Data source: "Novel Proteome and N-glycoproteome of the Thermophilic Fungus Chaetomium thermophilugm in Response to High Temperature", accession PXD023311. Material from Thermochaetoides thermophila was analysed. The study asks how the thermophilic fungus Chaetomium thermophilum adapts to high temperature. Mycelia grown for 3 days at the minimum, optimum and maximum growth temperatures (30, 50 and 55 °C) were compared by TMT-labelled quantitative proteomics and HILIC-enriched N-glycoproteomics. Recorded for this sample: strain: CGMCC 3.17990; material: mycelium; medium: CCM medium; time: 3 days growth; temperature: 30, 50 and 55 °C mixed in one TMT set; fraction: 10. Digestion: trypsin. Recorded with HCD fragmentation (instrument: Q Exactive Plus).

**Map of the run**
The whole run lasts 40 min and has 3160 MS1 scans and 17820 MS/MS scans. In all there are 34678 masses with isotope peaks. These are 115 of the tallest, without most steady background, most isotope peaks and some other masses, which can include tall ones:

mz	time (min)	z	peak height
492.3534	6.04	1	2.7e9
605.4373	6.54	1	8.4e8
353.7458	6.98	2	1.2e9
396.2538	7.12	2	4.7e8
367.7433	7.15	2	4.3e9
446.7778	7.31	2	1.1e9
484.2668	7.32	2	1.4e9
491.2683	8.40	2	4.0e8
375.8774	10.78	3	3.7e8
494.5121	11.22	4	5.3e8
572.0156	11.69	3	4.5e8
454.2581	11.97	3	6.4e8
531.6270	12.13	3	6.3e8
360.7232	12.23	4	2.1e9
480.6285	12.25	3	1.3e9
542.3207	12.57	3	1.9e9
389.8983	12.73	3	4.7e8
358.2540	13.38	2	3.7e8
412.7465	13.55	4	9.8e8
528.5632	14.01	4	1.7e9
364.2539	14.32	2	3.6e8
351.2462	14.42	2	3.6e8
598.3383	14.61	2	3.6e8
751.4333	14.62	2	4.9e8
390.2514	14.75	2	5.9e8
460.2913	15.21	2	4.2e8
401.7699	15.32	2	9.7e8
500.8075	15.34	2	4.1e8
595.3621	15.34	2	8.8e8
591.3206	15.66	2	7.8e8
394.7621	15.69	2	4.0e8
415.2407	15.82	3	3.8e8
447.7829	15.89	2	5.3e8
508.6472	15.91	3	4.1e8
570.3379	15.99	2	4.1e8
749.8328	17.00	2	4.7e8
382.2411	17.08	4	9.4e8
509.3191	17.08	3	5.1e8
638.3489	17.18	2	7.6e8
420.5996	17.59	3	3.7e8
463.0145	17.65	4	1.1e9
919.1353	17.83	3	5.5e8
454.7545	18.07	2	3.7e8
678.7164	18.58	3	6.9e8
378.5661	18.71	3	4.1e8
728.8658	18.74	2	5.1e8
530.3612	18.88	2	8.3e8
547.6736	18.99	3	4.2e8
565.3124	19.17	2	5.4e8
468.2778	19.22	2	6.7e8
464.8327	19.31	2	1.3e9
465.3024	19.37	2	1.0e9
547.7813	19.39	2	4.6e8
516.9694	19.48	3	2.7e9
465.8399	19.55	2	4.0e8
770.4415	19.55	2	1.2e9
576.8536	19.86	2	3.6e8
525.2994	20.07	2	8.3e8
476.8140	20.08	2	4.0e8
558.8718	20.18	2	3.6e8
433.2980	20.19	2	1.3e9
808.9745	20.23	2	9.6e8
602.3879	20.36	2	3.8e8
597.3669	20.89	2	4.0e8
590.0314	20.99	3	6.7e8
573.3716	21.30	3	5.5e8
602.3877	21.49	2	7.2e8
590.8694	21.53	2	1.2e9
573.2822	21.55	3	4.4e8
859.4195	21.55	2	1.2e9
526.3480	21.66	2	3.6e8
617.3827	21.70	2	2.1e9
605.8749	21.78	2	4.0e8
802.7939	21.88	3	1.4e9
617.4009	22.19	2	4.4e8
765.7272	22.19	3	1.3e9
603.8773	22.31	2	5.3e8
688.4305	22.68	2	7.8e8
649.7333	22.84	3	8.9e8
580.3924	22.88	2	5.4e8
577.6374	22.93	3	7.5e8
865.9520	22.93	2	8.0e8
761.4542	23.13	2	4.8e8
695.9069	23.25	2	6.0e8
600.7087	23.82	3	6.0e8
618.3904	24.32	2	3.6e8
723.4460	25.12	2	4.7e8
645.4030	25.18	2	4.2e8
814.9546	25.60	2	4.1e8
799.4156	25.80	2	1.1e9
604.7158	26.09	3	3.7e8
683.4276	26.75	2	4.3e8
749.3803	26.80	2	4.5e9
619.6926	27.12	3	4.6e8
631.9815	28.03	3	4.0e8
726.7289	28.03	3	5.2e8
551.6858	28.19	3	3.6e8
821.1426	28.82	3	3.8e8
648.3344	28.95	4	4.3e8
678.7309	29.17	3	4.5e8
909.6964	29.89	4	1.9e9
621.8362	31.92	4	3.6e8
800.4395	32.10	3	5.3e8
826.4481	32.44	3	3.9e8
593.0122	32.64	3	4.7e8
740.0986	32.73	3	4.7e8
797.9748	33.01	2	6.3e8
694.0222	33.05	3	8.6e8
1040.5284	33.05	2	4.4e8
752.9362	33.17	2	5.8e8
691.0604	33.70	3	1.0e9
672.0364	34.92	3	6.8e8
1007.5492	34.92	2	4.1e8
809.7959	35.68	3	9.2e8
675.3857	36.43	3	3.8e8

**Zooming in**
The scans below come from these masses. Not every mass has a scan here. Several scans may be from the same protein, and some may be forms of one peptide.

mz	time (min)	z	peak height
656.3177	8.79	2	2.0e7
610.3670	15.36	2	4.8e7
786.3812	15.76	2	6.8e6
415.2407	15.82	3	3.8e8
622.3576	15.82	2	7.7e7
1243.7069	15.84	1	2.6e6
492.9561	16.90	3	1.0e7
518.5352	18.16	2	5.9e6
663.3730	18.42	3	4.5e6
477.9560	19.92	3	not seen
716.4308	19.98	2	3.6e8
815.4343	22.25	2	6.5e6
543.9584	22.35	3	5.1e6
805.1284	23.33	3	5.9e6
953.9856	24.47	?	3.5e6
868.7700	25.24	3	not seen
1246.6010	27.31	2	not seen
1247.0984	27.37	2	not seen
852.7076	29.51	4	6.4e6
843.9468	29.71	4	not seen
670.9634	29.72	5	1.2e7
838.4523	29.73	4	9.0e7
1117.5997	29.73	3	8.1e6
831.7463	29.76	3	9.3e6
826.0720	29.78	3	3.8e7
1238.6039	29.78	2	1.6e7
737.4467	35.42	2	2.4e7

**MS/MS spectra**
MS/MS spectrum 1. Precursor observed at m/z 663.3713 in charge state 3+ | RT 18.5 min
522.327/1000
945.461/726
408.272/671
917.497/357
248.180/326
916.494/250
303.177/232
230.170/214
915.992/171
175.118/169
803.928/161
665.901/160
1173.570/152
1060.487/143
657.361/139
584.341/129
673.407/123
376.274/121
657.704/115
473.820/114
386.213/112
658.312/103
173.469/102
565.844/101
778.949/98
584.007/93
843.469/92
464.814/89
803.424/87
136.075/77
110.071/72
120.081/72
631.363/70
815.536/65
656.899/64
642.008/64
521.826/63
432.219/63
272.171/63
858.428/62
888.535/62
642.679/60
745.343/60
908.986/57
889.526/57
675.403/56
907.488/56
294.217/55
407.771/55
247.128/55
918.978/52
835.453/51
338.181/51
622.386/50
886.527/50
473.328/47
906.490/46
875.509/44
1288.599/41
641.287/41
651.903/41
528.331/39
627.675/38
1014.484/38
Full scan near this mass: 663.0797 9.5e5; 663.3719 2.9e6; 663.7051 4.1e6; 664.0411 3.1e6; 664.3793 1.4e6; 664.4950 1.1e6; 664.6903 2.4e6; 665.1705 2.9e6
Identified fragments: y1 175.118, y2 303.177, y3 432.219, y5 658.312, y6 745.343, y7 858.428, y8 945.461, y9 1060.487, y10 1173.570, y11 1288.599, b1++ 294.217, b3 815.536, b3++ 408.272, b4++ 464.814, b5++ 522.327, b6++ 565.844, b7++ 622.386, b8++ 665.901, b10++ 778.949, b11++ 843.469, y5-NH3 641.287, b8-H2O++ 656.899, cleaved tag 230.170
Candidate: (+229.16)-K(+229.16)IDIN(+0.98)SLSPEEQR, 99%
From: mRNA stability protein (CTHT_0046210, G0S9K5, Chaetomium thermophilum)

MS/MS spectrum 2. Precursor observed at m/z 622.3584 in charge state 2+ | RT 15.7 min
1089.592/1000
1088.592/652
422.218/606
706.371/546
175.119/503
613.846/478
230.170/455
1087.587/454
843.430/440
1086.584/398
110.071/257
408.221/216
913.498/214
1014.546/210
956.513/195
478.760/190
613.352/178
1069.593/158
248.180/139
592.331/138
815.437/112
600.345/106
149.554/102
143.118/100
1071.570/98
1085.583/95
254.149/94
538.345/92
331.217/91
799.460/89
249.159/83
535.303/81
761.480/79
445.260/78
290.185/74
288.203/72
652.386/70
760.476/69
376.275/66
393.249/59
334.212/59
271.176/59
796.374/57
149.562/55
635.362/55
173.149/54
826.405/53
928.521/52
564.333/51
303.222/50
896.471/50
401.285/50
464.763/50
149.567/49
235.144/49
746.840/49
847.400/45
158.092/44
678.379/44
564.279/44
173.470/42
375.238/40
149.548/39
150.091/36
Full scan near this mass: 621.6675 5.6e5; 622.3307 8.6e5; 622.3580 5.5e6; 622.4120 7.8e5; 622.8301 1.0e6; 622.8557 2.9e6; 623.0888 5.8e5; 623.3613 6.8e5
Identified fragments: y1 175.119, y2 288.203, y3 401.285, y4 538.345, y5 652.386, y6 799.460, y7 913.498, b1 331.217, b2 445.260, b3 592.331, b4 706.371, b5 843.430, b5++ 422.218, b6 956.513, b6++ 478.760, b7 1069.593, b7++ 535.303, y1-NH3 158.092, y2-NH3 271.176, y5-NH3 635.362, y7-NH3 896.471, b5-NH3 826.405, a1 303.222, a3 564.333, a4 678.379, a5 815.437, a6 928.521, precursor-H2O++ 613.352, precursor-NH3++ 613.846, imm. H 110.071, cleaved tag 230.170
Candidate: (+229.16)-TNFNHILR, 99%
From: Putative ribosomal protein (CTHT_0026460, G0S6J7, Chaetomium thermophilum)

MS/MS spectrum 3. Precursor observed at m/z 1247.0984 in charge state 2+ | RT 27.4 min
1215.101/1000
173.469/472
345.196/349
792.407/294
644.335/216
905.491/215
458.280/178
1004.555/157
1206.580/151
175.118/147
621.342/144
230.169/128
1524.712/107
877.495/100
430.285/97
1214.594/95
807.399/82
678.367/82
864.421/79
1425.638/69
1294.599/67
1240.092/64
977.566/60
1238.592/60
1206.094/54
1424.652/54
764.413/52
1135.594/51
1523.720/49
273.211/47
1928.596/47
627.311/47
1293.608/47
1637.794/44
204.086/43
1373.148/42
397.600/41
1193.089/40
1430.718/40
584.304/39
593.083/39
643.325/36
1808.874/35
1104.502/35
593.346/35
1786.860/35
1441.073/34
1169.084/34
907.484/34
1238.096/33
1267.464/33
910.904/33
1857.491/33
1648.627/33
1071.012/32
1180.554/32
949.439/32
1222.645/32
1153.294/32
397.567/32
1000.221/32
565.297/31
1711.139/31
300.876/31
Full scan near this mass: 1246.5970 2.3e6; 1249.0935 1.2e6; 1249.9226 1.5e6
Identified fragments: y1 175.118, y6 644.335, y7 807.399, b1 345.196, b2 458.280, b3 621.342, b4 678.367, b5 792.407, b6 905.491, b7 1004.555, b8 1135.594, y6-NH3 627.311, y12-CH4SO 1206.580, y13-CH4SO 1293.608, y14-CH4SO 1424.652, y15-CH4SO 1523.720, a2 430.285, a3 593.346, a5 764.413, a6 877.495, precursor-CH4SO++ 1214.594, precursor-NH3++ 1238.096, cleaved tag 230.169, precursor-CH4SO++ isotope 1215.101, precursor-NH3++ isotope 1238.592, y15-CH4SO isotope 1524.712
Candidate: (+229.16)-DLYGNIVMSGGTTM(+15.99)YPGLSDR isolated at M+1, 95% or (+229.16)-DLYGNIVM(+15.99)SGGTTMYPGLSDR isolated at M+1, 5%
The site of the modification is ambiguous.
From: Actin (CTHT_0062070, G0SE15, Chaetomium thermophilum)

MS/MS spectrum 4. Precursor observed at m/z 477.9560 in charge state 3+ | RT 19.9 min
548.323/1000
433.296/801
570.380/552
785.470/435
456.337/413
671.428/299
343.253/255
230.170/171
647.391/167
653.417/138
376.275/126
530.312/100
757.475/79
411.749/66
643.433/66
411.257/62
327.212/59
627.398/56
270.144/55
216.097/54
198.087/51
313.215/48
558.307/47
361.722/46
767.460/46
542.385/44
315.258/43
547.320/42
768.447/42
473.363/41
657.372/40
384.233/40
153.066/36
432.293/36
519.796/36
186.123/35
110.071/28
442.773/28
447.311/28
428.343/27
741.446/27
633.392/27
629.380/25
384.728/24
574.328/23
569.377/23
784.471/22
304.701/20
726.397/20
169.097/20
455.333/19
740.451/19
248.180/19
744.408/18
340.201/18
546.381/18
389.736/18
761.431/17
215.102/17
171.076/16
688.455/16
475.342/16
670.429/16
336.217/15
Identified fragments: y1 376.275, y2 433.296, y3 548.323, y4 647.391, y5 761.431, b1 343.253, b2 456.337, b3 570.380, b4 671.428, b5 785.470, y3-H2O 530.312, y4-H2O 629.380, y5-NH3 744.408, b4-H2O 653.417, b5-H2O 767.460, b5-NH3 768.447, a1 315.258, a2 428.343, a3 542.385, a4 643.433, a5 757.475, internal NT-H2O 198.087, internal VD 215.102, internal NT 216.097, cleaved tag 230.170
Candidate: (+229.16)-LLNTNVDGK(+229.16), 99%
From: Putative ribosomal protein (CTHT_0026460, G0S6J7, Chaetomium thermophilum)

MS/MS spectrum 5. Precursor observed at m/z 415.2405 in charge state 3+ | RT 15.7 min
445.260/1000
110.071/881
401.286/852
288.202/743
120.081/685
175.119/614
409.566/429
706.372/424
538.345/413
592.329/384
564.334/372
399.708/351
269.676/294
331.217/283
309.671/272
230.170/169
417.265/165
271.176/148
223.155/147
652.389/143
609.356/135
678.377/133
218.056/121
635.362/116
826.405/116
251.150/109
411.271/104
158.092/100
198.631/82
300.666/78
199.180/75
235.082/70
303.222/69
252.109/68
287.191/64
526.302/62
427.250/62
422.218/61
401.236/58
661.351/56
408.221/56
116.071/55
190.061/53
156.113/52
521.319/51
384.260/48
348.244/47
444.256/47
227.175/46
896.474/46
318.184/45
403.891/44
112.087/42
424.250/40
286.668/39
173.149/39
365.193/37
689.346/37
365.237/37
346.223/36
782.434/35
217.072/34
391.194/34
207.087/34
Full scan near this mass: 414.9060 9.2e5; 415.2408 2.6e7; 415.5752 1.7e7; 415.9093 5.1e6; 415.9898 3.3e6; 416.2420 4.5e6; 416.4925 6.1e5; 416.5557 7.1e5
Same neutral mass as scan 2, at another charge and at about the same time. The peaks in common include that scan's b3, b4, b5++, y1, y2, y3, y4 and y5.
Identified fragments: y1 175.119, y2 288.202, y3 401.286, y4 538.345, y4++ 269.676, y5 652.389, b1 331.217, b2 445.260, b3 592.329, b4 706.372, b5++ 422.218, y1-NH3 158.092, y2-NH3 271.176, y3-NH3 384.260, y4-NH3 521.319, y5-NH3 635.362, y5-NH3++ 318.184, y6-NH3 782.434, y7-NH3 896.474, b2-H2O 427.250, b4-NH3 689.346, b5-NH3 826.405, b7-H2O++ 526.302, a1 303.222, a2 417.265, a3 564.334, a4 678.377, precursor-NH3+++ 409.566, internal IL-CO 199.180, internal HI-CO 223.155, internal IL 227.175, internal HI 251.150, internal NH 252.109, internal NHI 365.193, imm. H 110.071, imm. R-NH3 112.087, imm. F 120.081, cleaved tag 230.170
Candidate: (+229.16)-TNFNHILR, 99%
From: Putative ribosomal protein (CTHT_0026460, G0S6J7, Chaetomium thermophilum)

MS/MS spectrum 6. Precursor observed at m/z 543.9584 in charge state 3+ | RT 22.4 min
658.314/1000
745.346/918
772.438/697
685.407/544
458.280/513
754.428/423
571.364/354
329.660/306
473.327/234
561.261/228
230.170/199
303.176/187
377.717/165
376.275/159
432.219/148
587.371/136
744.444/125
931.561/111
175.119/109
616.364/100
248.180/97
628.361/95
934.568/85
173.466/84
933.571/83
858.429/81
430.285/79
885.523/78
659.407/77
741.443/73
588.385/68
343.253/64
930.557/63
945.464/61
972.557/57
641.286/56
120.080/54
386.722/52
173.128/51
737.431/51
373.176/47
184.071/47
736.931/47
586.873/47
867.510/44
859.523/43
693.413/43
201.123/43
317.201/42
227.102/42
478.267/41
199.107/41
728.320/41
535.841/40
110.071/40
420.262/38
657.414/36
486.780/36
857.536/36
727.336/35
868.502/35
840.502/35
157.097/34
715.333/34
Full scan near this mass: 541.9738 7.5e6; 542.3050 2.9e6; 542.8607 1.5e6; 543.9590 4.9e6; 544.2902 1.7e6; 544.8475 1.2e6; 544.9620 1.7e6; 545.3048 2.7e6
Relative to scan 1, this peptide measures about 358.24 Da lighter. The peaks in common include scan 1's y1, y2, y3, y5, y6, y7 and y8.
Identified fragments: y1 175.119, y2 303.176, y3 432.219, y4 561.261, y5 658.314, y5++ 329.660, y6 745.346, y6++ 373.176, y7 858.429, y8 945.464, b1 343.253, b2 458.280, b3 571.364, b4 685.407, b5 772.438, b6 885.523, b7 972.557, y5-NH3 641.286, y6-H2O 727.336, y6-NH3 728.320, b5-H2O 754.428, b6-H2O 867.510, b6-NH3 868.502, a2 430.285, a4 657.414, a5 744.444, internal SL-CO 173.128, internal PE-CO 199.107, internal SL 201.123, internal PE 227.102, cleaved tag 230.170
Candidate: (+229.16)-IDINSLSPEEQR, 99%
From: mRNA stability protein (CTHT_0046210, G0S9K5, Chaetomium thermophilum)

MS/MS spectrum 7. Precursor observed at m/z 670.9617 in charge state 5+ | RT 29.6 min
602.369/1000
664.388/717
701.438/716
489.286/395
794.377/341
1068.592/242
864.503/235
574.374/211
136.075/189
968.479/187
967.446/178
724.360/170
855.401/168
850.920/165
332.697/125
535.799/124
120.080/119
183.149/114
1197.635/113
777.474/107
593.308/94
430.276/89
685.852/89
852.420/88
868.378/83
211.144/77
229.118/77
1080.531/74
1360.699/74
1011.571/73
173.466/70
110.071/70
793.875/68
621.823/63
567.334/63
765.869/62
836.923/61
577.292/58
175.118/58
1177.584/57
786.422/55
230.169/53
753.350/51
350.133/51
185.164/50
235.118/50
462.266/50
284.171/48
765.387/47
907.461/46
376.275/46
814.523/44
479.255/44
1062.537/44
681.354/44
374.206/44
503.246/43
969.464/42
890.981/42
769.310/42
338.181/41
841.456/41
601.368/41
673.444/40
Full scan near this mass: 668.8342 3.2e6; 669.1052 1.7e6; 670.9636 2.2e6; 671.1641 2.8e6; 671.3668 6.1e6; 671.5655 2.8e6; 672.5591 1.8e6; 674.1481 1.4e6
Identified fragments: y1 175.118, y4 430.276, y5 567.334, y5++ 284.171, y6 664.388, y6++ 332.697, y7 777.474, y8 864.503, y9 1011.571, y10 1068.592, y11 1197.635, y12 1360.699, b3 489.286, b4 602.369, b5 701.438, b6 814.523, b15++ 841.456, b16++ 890.981, a4 574.374, a5 673.444, internal PI-CO 183.149, internal PI 211.144, internal LD 229.118, internal PH 235.118, internal VTH 338.181, internal YEG 350.133, internal PIY 374.206, internal PIYE 503.246, imm. H 110.071, imm. F 120.080, imm. Y 136.075, cleaved tag 230.169
Candidate: (+229.16)-TTGIVLDSGDGVTHVVPIYEGFSLPHAIAR, 99%
From: Actin (CTHT_0062070, G0SE15, Chaetomium thermophilum)

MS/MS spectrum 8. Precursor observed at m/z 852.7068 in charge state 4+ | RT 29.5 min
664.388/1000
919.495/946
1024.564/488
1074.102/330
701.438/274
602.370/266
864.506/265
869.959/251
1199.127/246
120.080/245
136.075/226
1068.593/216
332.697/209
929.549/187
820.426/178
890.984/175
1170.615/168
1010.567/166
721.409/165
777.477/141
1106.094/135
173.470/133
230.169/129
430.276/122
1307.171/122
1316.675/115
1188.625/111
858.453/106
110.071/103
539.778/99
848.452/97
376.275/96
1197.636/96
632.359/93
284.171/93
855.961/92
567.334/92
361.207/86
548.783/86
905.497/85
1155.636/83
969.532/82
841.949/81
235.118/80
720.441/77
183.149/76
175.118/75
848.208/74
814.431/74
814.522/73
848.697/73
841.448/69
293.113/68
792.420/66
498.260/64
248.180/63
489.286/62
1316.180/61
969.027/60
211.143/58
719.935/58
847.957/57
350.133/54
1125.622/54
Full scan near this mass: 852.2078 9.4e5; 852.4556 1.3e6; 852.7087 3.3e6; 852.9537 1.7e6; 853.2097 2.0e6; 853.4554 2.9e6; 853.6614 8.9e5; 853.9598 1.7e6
Against scan 7, the neutral mass is about 57.03 Da heavier. Shared peaks include scan 7's y5, y5++, y6, y6++, y7, y8, y10 and y11. Shifted by that mass, divided by the ion's charge: that scan's b15++ to 869.959, b16++ to 919.495.
Identified fragments: y1 175.118, y4 430.276, y5 567.334, y5++ 284.171, y6 664.388, y6++ 332.697, y7 777.477, y8 864.506, y10 1068.593, y11 1197.636, b3 489.286, b4 602.370, b5 701.438, b6 814.522, b7 929.549, b10 1188.625, b14++ 820.426, b15++ 869.959, b16++ 919.495, b18++ 1024.564, b19++ 1106.094, b20++ 1170.615, b21++ 1199.127, b23++ 1316.180, b23-H2O++ 1307.171, precursor-H2O++++ 848.208, precursor-NH3++++ 848.452, internal PI-CO 183.149, internal PI 211.143, internal PH 235.118, internal YE 293.113, internal YEG 350.133, imm. H 110.071, imm. F 120.080, imm. Y 136.075, cleaved tag 230.169, precursor-NH3++++ isotope 848.697, b23++ isotope 1316.675
Candidate: (+229.16)-TTGIVLDSGDGVTH(+57.02)VVPIYEGFSLPHAIAR, 65%
From: Actin (CTHT_0062070, G0SE15, Chaetomium thermophilum), if the peptide is right

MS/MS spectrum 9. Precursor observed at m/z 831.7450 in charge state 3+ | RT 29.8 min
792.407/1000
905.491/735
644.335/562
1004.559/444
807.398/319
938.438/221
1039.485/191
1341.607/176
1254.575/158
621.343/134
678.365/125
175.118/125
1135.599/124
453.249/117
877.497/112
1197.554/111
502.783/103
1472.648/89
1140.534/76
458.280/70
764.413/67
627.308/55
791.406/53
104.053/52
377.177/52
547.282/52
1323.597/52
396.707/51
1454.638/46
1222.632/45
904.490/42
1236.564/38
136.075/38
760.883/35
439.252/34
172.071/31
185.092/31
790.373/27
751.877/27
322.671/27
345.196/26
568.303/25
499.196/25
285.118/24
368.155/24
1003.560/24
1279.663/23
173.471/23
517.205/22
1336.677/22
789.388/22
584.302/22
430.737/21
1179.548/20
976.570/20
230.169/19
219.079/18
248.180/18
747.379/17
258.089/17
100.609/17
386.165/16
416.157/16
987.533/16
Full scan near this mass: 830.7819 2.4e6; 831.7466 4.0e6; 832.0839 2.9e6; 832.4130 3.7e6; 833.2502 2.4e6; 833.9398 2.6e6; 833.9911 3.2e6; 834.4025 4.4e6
Identified fragments: y1 175.118, y3 377.177, y5 547.282, y6 644.335, y6++ 322.671, y7 807.398, y8 938.438, y9 1039.485, y10 1140.534, y11 1197.554, y12 1254.575, y13 1341.607, b1 345.196, b2 458.280, b3 621.343, b4 678.365, b5 792.407, b6 905.491, b7 1004.559, y6-NH3 627.308, y7-H2O 789.388, y7-NH3 790.373, y11-H2O 1179.548, y12-H2O 1236.564, y13-H2O 1323.597, b7-NH3 987.533, a5 764.413, a6 877.497, a7 976.570, internal GN 172.071, imm. M 104.053, imm. Y 136.075, cleaved tag 230.169
Candidate: (+229.16)-DLYGNIVM(+15.99)SGGTTMYPGLSDR isolated at M+1, 90%
From: Actin (CTHT_0062070, G0SE15, Chaetomium thermophilum)

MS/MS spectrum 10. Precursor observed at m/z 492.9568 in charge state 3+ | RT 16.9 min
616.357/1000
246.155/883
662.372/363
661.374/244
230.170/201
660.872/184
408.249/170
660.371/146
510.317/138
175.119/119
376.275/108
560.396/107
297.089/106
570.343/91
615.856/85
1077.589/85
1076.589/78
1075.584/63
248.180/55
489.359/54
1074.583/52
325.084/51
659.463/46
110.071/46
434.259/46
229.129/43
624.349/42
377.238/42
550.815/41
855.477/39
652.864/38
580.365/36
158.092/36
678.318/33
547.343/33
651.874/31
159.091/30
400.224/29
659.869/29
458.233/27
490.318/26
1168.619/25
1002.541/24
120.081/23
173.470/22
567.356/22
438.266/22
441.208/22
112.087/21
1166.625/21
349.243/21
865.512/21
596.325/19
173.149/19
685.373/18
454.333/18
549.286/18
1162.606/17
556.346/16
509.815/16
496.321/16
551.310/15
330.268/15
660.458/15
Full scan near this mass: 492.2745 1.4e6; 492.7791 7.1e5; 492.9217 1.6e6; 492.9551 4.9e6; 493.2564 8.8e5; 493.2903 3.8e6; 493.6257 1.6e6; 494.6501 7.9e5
Identified fragments: y1 175.119, y2 246.155, y4 458.233, y5++ 408.249, y8++ 550.815, b1 377.238, b2 434.259, b3 547.343, b4 662.372, b5++ 510.317, b7++ 616.357, b8++ 651.874, y1-NH3 158.092, y2-NH3 229.129, y4-NH3 441.208, a1 349.243, internal DK(+229.16)P 570.343, internal DK(+229.16)PD 685.373, imm. R-NH3 112.087, imm. F 120.081, cleaved tag 230.170
Candidate: (+229.16)-FGIDK(+229.16)PDAR, 99%
From: Aspartyl-tRNA synthetase-like protein (CTHT_0060810, G0SF50, Chaetomium thermophilum)

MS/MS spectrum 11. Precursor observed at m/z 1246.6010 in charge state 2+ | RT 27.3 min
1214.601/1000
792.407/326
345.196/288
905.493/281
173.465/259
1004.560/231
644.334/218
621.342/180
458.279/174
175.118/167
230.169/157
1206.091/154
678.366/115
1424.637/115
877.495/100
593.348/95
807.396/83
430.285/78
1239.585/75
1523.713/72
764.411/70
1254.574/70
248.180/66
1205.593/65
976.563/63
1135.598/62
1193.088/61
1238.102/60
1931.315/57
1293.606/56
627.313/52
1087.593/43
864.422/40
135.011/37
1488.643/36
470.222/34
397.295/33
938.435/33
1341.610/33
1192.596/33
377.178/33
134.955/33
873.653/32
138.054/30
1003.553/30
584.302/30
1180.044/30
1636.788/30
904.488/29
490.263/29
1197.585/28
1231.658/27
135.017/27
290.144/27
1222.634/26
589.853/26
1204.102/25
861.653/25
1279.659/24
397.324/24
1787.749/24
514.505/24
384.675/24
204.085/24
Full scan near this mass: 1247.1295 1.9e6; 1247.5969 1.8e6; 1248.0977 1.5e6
Identified fragments: y1 175.118, y2 290.144, y3 377.178, y4 490.263, y6 644.334, y7 807.396, y8 938.435, y12 1254.574, y13 1341.610, y14 1488.643, b1 345.196, b2 458.279, b3 621.342, b4 678.366, b5 792.407, b6 905.493, b7 1004.560, y6-NH3 627.313, y14-CH4SO 1424.637, y15-CH4SO 1523.713, y16-CH4SO 1636.788, b8-CH4SO 1087.593, a2 430.285, a3 593.348, a5 764.411, a6 877.495, a7 976.563, precursor-CH4SO++ 1214.601, internal PGLSD 470.222, cleaved tag 230.169
Candidate: (+229.16)-DLYGNIVM(+15.99)SGGTTMYPGLSDR, 85% or (+229.16)-DLYGNIVMSGGTTM(+15.99)YPGLSDR, 10%
The site of the modification is ambiguous.
From: Actin (CTHT_0062070, G0SE15, Chaetomium thermophilum)

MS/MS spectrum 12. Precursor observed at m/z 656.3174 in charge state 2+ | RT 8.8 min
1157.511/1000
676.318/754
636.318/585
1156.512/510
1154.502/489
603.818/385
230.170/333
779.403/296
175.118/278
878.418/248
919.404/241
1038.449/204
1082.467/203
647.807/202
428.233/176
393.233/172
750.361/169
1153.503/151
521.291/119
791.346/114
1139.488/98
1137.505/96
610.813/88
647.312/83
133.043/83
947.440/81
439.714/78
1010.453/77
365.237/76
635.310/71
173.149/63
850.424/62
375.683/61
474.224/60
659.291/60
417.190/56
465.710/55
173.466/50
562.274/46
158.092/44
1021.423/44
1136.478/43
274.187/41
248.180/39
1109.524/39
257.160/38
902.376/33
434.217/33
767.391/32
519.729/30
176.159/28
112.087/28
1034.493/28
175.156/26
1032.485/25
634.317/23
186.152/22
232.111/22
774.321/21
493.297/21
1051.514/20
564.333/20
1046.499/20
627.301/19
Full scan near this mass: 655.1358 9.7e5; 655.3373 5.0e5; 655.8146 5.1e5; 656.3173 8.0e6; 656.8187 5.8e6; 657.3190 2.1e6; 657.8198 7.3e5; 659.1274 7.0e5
Identified fragments: y1 175.118, y2 274.187, y3 434.217, y4 562.274, y5 676.318, y6 791.346, y7 919.404, b1 393.233, b2 521.291, b3 636.318, b4 750.361, b5 878.418, b6 1038.449, y1-NH3 158.092, y2-NH3 257.160, y3-NH3 417.190, y5-NH3 659.291, y6-NH3 774.321, y7-NH3 902.376, b6-NH3 1021.423, a1 365.237, a2 493.297, a5 850.424, a6 1010.453, precursor-H2O++ 647.312, precursor-NH3++ 647.807, imm. R-NH3 112.087, imm. C(cam) 133.043, cleaved tag 230.170
Candidate: (+229.16)-YQDNQC(+57.02)VR, 99%
From: Putative carbohydrate transmembrane transporter protein (CTHT_0027350, G0S741, Chaetomium thermophilum)

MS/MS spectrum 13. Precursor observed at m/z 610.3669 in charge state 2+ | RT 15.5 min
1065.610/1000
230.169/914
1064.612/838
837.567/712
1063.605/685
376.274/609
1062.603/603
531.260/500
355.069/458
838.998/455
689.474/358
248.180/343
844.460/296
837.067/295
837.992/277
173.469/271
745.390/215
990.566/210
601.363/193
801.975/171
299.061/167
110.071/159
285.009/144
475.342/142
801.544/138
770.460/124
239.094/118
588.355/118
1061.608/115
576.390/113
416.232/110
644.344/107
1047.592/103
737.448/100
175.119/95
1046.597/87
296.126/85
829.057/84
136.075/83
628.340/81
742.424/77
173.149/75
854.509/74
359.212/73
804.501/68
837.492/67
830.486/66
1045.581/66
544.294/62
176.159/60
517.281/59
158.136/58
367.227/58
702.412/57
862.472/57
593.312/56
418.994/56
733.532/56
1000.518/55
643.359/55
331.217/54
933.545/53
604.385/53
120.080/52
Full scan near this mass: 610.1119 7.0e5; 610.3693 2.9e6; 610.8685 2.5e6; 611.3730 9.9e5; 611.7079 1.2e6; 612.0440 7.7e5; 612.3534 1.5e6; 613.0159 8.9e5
Identified fragments: y1 376.274, y2 475.342, y3 576.390, y4 689.474, y5 804.501, y6 933.545, b2 416.232, b3 531.260, b4 644.344, b5 745.390, b6 844.460, precursor-H2O++ 601.363, cleaved tag 230.169
Candidate: (+229.16)-GEDLTVK(+229.16), 99%
From: Aspartyl-tRNA synthetase-like protein (CTHT_0060810, G0SF50, Chaetomium thermophilum)

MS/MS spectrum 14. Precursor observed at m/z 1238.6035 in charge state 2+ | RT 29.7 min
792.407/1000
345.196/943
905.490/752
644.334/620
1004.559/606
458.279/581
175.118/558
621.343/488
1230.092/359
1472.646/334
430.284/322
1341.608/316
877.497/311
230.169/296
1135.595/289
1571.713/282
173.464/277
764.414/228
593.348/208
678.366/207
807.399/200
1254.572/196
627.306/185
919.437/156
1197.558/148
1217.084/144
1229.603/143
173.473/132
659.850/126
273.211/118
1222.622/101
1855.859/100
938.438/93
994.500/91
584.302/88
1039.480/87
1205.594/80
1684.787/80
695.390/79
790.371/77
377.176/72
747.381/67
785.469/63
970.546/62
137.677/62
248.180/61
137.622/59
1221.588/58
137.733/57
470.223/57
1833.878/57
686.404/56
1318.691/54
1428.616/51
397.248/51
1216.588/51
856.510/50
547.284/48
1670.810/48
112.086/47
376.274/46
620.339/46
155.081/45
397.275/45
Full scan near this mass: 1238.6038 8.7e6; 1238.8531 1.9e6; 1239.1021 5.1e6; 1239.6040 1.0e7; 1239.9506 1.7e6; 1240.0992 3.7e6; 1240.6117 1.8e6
Compared with scan 11, this peptide measures about 16.00 Da lighter. Shared peaks include scan 11's b7, y1, y3, y6, y7, y8, y12 and y13. Shifted by that mass: that scan's y14 to 1472.646.
Identified fragments: y1 175.118, y3 377.176, y5 547.284, y6 644.334, y7 807.399, y8 938.438, y9 1039.480, y11 1197.558, y12 1254.572, y13 1341.608, y14 1472.646, y15 1571.713, y16 1684.787, y18 1855.859, b1 345.196, b2 458.279, b3 621.343, b4 678.366, b5 792.407, b6 905.490, b7 1004.559, b8 1135.595, b9 1222.622, y6-NH3 627.306, y7-NH3 790.371, y18-H2O++ 919.437, b9-NH3 1205.594, a2 430.284, a3 593.348, a5 764.414, a6 877.497, precursor-H2O++ 1229.603, precursor-NH3++ 1230.092, internal PG 155.081, internal PGLSD 470.223, imm. R-NH3 112.086, cleaved tag 230.169
Candidate: (+229.16)-DLYGNIVMSGGTTMYPGLSDR, 99%
From: Actin (CTHT_0062070, G0SE15, Chaetomium thermophilum)

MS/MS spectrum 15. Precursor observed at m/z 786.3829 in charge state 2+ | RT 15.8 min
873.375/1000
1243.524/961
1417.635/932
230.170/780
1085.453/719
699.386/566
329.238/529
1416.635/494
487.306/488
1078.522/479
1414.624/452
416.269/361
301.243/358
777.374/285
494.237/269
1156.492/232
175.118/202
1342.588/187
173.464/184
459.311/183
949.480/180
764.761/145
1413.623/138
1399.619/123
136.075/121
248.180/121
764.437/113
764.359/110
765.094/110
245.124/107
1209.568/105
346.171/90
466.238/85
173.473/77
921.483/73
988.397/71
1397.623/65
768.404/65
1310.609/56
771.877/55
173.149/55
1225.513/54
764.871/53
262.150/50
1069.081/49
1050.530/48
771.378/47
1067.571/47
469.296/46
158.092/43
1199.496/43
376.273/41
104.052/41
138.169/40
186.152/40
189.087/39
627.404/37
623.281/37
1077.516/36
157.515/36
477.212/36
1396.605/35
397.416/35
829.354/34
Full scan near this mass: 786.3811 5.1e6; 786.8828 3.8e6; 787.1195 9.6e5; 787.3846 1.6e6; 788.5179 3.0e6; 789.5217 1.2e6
Identified fragments: y1 175.118, y2 262.150, y4 494.237, y5 623.281, y7 873.375, y8 988.397, y9 1085.453, y10 1156.492, y11 1243.524, b1 329.238, b2 416.269, b3 487.306, b5 699.386, b7 949.480, b8 1078.522, b9 1209.568, b10 1310.609, y1-NH3 158.092, y2-NH3 245.124, y3-NH3 346.171, y4-NH3 477.212, y11-H2O 1225.513, b3-H2O 469.296, b6-H2O 768.404, a1 301.243, a3 459.311, a7 921.483, a8 1050.530, precursor-H2O++ 777.374, internal TS 189.087, imm. M 104.052, imm. Y 136.075, cleaved tag 230.170
Candidate: (+229.16)-VSAPDSYEMTSR, 99%
From: Acid phosphatase-like protein (CTHT_0009990, G0S0H0, Chaetomium thermophilum)

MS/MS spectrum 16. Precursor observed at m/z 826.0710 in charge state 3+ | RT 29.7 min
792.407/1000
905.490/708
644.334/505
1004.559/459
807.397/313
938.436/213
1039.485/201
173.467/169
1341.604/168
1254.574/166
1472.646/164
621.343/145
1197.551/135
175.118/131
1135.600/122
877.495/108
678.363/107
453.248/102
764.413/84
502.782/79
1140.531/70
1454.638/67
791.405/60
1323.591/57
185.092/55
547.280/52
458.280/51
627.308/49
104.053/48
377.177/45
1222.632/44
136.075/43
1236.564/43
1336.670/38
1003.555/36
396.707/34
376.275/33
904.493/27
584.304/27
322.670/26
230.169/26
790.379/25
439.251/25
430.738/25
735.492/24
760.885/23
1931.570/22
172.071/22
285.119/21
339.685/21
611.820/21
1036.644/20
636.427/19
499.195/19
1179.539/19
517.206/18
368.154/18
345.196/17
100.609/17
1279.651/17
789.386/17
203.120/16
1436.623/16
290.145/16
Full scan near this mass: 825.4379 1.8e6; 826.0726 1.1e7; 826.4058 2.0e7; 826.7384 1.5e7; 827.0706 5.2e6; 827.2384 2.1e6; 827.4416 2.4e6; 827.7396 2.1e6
The same neutral mass as scan 14, at another charge and at about the same time. The peaks in common include scan 14's y6, y7, y8, y9, y11, y12, y13 and y14.
Identified fragments: y1 175.118, y2 290.145, y3 377.177, y5 547.280, y6 644.334, y6++ 322.670, y7 807.397, y8 938.436, y9 1039.485, y10 1140.531, y11 1197.551, y12 1254.574, y13 1341.604, y14 1472.646, b1 345.196, b2 458.280, b3 621.343, b4 678.363, b5 792.407, b6 905.490, b7 1004.559, b8 1135.600, b9 1222.632, b10 1279.651, b11 1336.670, y6-NH3 627.308, y7-H2O 789.386, y11-H2O 1179.539, y12-H2O 1236.564, y13-H2O 1323.591, y14-H2O 1454.638, a5 764.413, a6 877.495, internal GN 172.071, imm. M 104.053, imm. Y 136.075, cleaved tag 230.169
Candidate: (+229.16)-DLYGNIVMSGGTTMYPGLSDR, 99%
From: Actin (CTHT_0062070, G0SE15, Chaetomium thermophilum)

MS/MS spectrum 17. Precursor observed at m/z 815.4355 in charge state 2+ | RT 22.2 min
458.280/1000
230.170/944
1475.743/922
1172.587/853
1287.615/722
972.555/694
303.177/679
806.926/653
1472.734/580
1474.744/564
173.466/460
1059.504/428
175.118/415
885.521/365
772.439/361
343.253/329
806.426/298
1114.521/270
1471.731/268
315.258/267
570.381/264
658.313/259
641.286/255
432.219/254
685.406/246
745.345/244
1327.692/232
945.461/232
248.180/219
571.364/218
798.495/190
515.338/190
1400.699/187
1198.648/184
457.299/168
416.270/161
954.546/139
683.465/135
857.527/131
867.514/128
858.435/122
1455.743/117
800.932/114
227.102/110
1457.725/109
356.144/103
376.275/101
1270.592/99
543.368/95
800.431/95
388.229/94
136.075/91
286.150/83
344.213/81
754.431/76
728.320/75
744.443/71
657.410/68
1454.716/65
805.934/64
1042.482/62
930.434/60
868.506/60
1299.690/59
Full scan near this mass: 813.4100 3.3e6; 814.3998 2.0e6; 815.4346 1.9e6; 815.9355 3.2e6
The same neutral mass as scan 6, in a different charge state and at about the same time. Shared peaks include scan 6's b7, y1, y2, y3, y5, y6, y7 and y8.
Identified fragments: y1 175.118, y2 303.177, y3 432.219, y5 658.313, y6 745.345, y7 858.435, y8 945.461, y9 1059.504, y10 1172.587, y11 1287.615, b1 343.253, b2 458.280, b3 571.364, b4 685.406, b5 772.439, b6 885.521, b7 972.555, b9 1198.648, b10 1327.692, b11 1455.743, y2-NH3 286.150, y5-NH3 641.286, y6-NH3 728.320, y9-NH3 1042.482, y11-NH3 1270.592, b5-H2O 754.431, b6-H2O 867.514, b7-H2O 954.546, a1 315.258, a3 543.368, a4 657.410, a5 744.443, a6 857.527, a10 1299.690, precursor-H2O++ 806.426, precursor-NH3++ 806.926, internal PE 227.102, internal PEE 356.144, cleaved tag 230.170
Candidate: (+229.16)-IDINSLSPEEQR, 99%
From: mRNA stability protein (CTHT_0046210, G0S9K5, Chaetomium thermophilum)

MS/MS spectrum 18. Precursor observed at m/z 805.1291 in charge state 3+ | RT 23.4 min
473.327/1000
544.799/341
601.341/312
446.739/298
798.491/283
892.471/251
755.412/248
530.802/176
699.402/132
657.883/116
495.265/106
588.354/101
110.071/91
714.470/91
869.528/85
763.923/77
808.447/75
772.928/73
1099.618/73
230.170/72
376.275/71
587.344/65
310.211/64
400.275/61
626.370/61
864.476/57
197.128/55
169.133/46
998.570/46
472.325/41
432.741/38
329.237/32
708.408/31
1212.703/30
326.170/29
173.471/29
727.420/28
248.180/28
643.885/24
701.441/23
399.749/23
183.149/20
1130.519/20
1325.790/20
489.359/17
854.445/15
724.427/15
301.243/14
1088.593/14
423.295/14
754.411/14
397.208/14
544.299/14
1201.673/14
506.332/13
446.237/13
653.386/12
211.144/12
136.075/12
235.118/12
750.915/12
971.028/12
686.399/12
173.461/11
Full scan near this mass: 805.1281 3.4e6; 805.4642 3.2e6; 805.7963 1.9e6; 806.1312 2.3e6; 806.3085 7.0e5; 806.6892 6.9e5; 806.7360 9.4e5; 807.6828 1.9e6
Identified fragments: y1 376.275, y2 473.327, y3 588.354, y4 701.441, y5 798.491, y5++ 399.749, y6 869.528, y7 998.570, y8 1099.618, y9 1212.703, y10 1325.790, b1 329.237, b2 400.275, b4 626.370, b5 755.412, b6 892.471, b6++ 446.739, b7++ 495.265, b8 1088.593, b8++ 544.799, b9 1201.673, b9++ 601.341, b10++ 657.883, b11++ 708.408, b12++ 772.928, b13++ 808.447, b16++ 971.028, b11-H2O++ 699.402, b12-H2O++ 763.923, a1 301.243, a5 727.420, a6 864.476, internal PV-CO 169.133, internal PI-CO 183.149, internal PV 197.128, internal PI 211.144, internal HP 235.118, internal PVL 310.211, internal PIN(+0.98) 326.170, internal APIN(+0.98) 397.208, internal PVLL 423.295, internal PVLLTE 653.386, imm. H 110.071, cleaved tag 230.170
Candidate: (+229.16)-VAPEEHPVLLTEAPIN(+0.98)PK(+229.16), 99%
From: Actin (CTHT_0062070, G0SE15, Chaetomium thermophilum)

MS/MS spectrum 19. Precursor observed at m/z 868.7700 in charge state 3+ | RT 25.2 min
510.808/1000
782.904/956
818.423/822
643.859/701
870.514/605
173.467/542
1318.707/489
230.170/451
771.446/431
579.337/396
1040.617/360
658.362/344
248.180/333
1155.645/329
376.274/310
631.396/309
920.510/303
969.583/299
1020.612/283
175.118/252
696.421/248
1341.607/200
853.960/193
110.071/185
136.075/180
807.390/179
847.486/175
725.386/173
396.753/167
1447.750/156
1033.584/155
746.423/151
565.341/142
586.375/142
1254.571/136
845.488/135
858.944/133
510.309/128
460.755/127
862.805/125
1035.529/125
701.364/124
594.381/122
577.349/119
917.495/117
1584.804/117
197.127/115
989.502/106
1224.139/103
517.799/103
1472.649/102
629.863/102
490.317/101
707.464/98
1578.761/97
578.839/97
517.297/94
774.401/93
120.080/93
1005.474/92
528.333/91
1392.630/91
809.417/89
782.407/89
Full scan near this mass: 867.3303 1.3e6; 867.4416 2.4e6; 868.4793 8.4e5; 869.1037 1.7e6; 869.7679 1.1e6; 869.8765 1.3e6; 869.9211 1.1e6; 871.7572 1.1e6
Relative to scan 14, the neutral mass is about 128.10 Da heavier. Recurring here: scan 14's y1, y12, y13 and y14. Moved by the same mass: that scan's b2 to 586.375 (b3 here), b5 to 920.510 (b6 here), b6 to 1033.584 (b7 here).
Identified fragments: y1 175.118, y12 1254.571, y13 1341.607, y14 1472.649, b3 586.375, b6 920.510, b6++ 460.755, b7 1033.584, b7++ 517.297, b12-NH3 1447.750, b13-H2O++ 774.401, imm. Y 136.075, cleaved tag 230.170, b7++ isotope 517.799
Candidate: (+229.16)-KDLYGNIVMSGGTTMYPGLSDR, 70% or K(+229.16)DLYGNIVMSGGTTMYPGLSDR, 20%
The site of the modification is ambiguous.
From: Actin (CTHT_0062070, G0SE15, Chaetomium thermophilum)

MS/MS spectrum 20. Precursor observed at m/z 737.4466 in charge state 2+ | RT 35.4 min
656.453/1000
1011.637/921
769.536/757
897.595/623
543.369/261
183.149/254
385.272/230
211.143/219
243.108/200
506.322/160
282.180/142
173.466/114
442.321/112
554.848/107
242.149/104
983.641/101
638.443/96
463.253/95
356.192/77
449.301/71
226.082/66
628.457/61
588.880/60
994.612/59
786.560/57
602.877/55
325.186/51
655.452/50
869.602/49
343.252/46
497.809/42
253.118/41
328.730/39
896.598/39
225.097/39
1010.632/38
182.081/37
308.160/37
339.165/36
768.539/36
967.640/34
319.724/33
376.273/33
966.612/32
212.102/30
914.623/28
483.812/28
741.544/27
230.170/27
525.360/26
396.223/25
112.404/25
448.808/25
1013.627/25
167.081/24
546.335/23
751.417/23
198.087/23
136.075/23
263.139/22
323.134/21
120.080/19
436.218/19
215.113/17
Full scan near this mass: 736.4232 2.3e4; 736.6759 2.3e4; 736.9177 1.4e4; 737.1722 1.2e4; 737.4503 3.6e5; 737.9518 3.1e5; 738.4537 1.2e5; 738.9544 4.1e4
Identified fragments: y1 182.081, y2 253.118, y4 463.253, b1 343.252, b2 442.321, b3 543.369, b4 656.453, b5 769.536, b6 897.595, b7 1011.637, b3-H2O 525.360, b4-H2O 638.443, b7-NH3 994.612, a4 628.457, a5 741.544, a6 869.602, a7 983.641, internal PL-CO 183.149, internal PL 211.143, internal NP 212.102, internal QN-CO 215.113, internal IQ 242.149, internal QN 243.108, internal PLA 282.180, internal NPL 325.186, internal IQN 356.192, internal NPLA 396.223, imm. Y 136.075, cleaved tag 230.170
Candidate: (+229.16)-LVTIIQNPLAY, 99%
From: Putative ribosomal protein (CTHT_0026460, G0S6J7, Chaetomium thermophilum)

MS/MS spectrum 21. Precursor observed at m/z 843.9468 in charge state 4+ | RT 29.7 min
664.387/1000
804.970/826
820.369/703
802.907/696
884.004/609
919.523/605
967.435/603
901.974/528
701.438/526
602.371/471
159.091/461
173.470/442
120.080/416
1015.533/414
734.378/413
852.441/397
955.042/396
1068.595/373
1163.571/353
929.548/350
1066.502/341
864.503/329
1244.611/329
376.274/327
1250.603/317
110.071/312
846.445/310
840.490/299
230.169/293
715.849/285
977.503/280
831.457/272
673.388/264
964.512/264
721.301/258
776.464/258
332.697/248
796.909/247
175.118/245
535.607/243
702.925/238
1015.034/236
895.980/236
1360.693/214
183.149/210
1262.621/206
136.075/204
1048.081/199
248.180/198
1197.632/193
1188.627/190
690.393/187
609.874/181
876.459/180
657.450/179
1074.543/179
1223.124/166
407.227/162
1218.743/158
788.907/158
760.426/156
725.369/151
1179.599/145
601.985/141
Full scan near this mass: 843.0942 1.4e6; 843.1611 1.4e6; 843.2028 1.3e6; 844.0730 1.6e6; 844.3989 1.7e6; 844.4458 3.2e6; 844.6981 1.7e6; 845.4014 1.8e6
Identified fragments: no assignments
Candidate: unassigned

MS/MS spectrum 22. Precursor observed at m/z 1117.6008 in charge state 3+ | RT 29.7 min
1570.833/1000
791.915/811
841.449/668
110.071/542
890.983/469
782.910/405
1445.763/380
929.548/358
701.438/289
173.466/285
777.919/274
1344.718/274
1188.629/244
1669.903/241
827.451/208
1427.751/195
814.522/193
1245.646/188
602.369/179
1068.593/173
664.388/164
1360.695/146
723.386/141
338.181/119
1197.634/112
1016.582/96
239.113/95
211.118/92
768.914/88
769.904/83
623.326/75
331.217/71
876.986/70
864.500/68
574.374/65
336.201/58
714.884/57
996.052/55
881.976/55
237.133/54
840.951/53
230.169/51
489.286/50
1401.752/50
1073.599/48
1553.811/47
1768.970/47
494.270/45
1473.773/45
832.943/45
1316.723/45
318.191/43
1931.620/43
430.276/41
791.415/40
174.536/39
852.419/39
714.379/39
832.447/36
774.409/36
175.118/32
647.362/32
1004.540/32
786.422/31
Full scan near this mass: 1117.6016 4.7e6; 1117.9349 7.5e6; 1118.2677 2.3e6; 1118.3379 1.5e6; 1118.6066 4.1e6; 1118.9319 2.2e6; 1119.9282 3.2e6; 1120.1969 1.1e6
The same neutral mass as scan 7, in a different charge state and at about the same time. Recurring here: that scan's b16++, y1, y4, y6, y8, y10, y11 and y12.
Identified fragments: y1 175.118, y4 430.276, y6 664.388, y8 864.500, y10 1068.593, y11 1197.634, y12 1360.695, y13 1473.773, y14 1570.833, y15 1669.903, y16 1768.970, b1 331.217, b3 489.286, b4 602.369, b5 701.438, b6 814.522, b7 929.548, b8 1016.582, b9 1073.599, b10 1188.629, b11 1245.646, b12 1344.718, b13 1445.763, b14++ 791.915, b15++ 841.449, b16++ 890.983, b18++ 996.052, y6-NH3 647.362, y14-NH3 1553.811, b13-H2O 1427.751, b14-H2O++ 782.910, b15-H2O++ 832.447, b16-H2O++ 881.976, a4 574.374, a12 1316.723, internal TH-CO 211.118, internal HV 237.133, internal TH 239.113, internal HVV 336.201, internal VTH 338.181, imm. H 110.071, cleaved tag 230.169, b15-H2O++ isotope 832.943
Candidate: (+229.16)-TTGIVLDSGDGVTHVVPIYEGFSLPHAIAR, 99%
From: Actin (CTHT_0062070, G0SE15, Chaetomium thermophilum)

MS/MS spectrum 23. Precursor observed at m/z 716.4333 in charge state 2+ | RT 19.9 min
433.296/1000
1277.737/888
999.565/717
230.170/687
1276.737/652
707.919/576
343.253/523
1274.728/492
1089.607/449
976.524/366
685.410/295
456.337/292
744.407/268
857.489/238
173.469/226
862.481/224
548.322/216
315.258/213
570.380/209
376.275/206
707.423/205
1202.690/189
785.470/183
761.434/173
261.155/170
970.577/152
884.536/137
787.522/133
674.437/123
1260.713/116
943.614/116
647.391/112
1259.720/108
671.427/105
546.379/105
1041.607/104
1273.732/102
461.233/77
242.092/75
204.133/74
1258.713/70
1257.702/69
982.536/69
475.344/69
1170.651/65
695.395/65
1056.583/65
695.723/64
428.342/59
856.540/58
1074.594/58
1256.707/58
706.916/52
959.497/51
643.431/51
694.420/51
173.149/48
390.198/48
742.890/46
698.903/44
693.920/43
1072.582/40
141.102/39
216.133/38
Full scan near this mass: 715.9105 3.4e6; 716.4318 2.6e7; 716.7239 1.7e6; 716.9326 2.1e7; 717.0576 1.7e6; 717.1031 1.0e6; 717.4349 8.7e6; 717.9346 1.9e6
The same neutral mass as scan 4, in a different charge state and at about the same time. Recurring here: that scan's b3, b4, b5, y1, y2, y3, y4 and y5.
Identified fragments: y1 376.275, y2 433.296, y3 548.322, y4 647.391, y5 761.434, y6 862.481, y7 976.524, y8 1089.607, b1 343.253, b2 456.337, b3 570.380, b4 671.427, b5 785.470, b6 884.536, b7 999.565, b8 1056.583, y5-NH3 744.407, y7-NH3 959.497, y8-NH3 1072.582, b7-NH3 982.536, a1 315.258, a2 428.342, a4 643.431, a6 856.540, precursor-H2O++ 707.423, precursor-NH3++ 707.919, cleaved tag 230.170
Candidate: (+229.16)-LLNTNVDGK(+229.16), 99%
From: Putative ribosomal protein (CTHT_0026460, G0S6J7, Chaetomium thermophilum)

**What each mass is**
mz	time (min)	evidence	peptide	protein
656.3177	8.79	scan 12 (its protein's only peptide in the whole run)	(+229.16)-YQDNQC(+57.02)VR	Putative carbohydrate transmembrane transporter protein (G0S741) (rests on one peptide)
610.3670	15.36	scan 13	(+229.16)-GEDLTVK(+229.16)	Aspartyl-tRNA synthetase-like protein (G0SF50)
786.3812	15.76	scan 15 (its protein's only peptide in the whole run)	(+229.16)-VSAPDSYEMTSR	Acid phosphatase-like protein (G0S0H0) (rests on one peptide)
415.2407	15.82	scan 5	(+229.16)-TNFNHILR	Putative ribosomal protein (G0S6J7)
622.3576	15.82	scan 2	(+229.16)-TNFNHILR	Putative ribosomal protein (G0S6J7)
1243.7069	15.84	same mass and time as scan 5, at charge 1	(+229.16)-TNFNHILR	Putative ribosomal protein (G0S6J7)
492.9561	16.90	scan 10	(+229.16)-FGIDK(+229.16)PDAR	Aspartyl-tRNA synthetase-like protein (G0SF50)
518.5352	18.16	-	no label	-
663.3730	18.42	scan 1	(+229.16)-K(+229.16)IDIN(+0.98)SLSPEEQR	mRNA stability protein (G0S9K5)
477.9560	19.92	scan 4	(+229.16)-LLNTNVDGK(+229.16)	Putative ribosomal protein (G0S6J7)
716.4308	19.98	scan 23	(+229.16)-LLNTNVDGK(+229.16)	Putative ribosomal protein (G0S6J7)
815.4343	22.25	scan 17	(+229.16)-IDINSLSPEEQR	mRNA stability protein (G0S9K5)
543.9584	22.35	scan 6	(+229.16)-IDINSLSPEEQR	mRNA stability protein (G0S9K5)
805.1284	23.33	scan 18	(+229.16)-VAPEEHPVLLTEAPIN(+0.98)PK(+229.16)	Actin (G0SE15)
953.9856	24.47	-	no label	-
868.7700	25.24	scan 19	(+229.16)-KDLYGNIVMSGGTTMYPGLSDR (site uncertain)	Actin (G0SE15)
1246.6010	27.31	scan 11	(+229.16)-DLYGNIVM(+15.99)SGGTTMYPGLSDR (site uncertain)	Actin (G0SE15)
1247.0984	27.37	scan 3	(+229.16)-DLYGNIVMSGGTTM(+15.99)YPGLSDR isolated at M+1 (site uncertain)	Actin (G0SE15)
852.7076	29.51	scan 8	(+229.16)-TTGIVLDSGDGVTH(+57.02)VVPIYEGFSLPHAIAR (uncertain)	Actin (G0SE15), if the peptide is right
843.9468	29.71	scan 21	no label	-
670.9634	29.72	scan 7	(+229.16)-TTGIVLDSGDGVTHVVPIYEGFSLPHAIAR	Actin (G0SE15)
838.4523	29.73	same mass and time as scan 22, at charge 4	(+229.16)-TTGIVLDSGDGVTHVVPIYEGFSLPHAIAR	Actin (G0SE15)
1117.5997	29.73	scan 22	(+229.16)-TTGIVLDSGDGVTHVVPIYEGFSLPHAIAR	Actin (G0SE15)
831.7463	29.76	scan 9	(+229.16)-DLYGNIVM(+15.99)SGGTTMYPGLSDR isolated at M+1	Actin (G0SE15)
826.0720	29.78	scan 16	(+229.16)-DLYGNIVMSGGTTMYPGLSDR	Actin (G0SE15)
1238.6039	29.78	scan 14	(+229.16)-DLYGNIVMSGGTTMYPGLSDR	Actin (G0SE15)
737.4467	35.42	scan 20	(+229.16)-LVTIIQNPLAY	Putative ribosomal protein (G0S6J7)

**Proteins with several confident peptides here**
- Scans 1, 6 and 17: 2 peptides of mRNA stability protein (CTHT_0046210, G0S9K5, Chaetomium thermophilum). These scans cover residues 8-20 of its 168 residues.
- Scans 2, 4, 5, 20 and 23: 3 peptides of Putative ribosomal protein (CTHT_0026460, G0S6J7, Chaetomium thermophilum). These scans cover residues 9-25 and 69-79 of its 156 residues.
- Scans 3, 7, 9, 11, 14, 16, 18, 19 and 22: 4 peptides of Actin (CTHT_0062070, G0SE15, Chaetomium thermophilum). These scans cover residues 96-113, 148-177 and 291-312 of its 375 residues. Scan 8 may belong here too.
- Scans 10 and 13: 2 peptides of Aspartyl-tRNA synthetase-like protein (CTHT_0060810, G0SF50, Chaetomium thermophilum). These scans cover residues 328-336 and 633-639 of its 660 residues.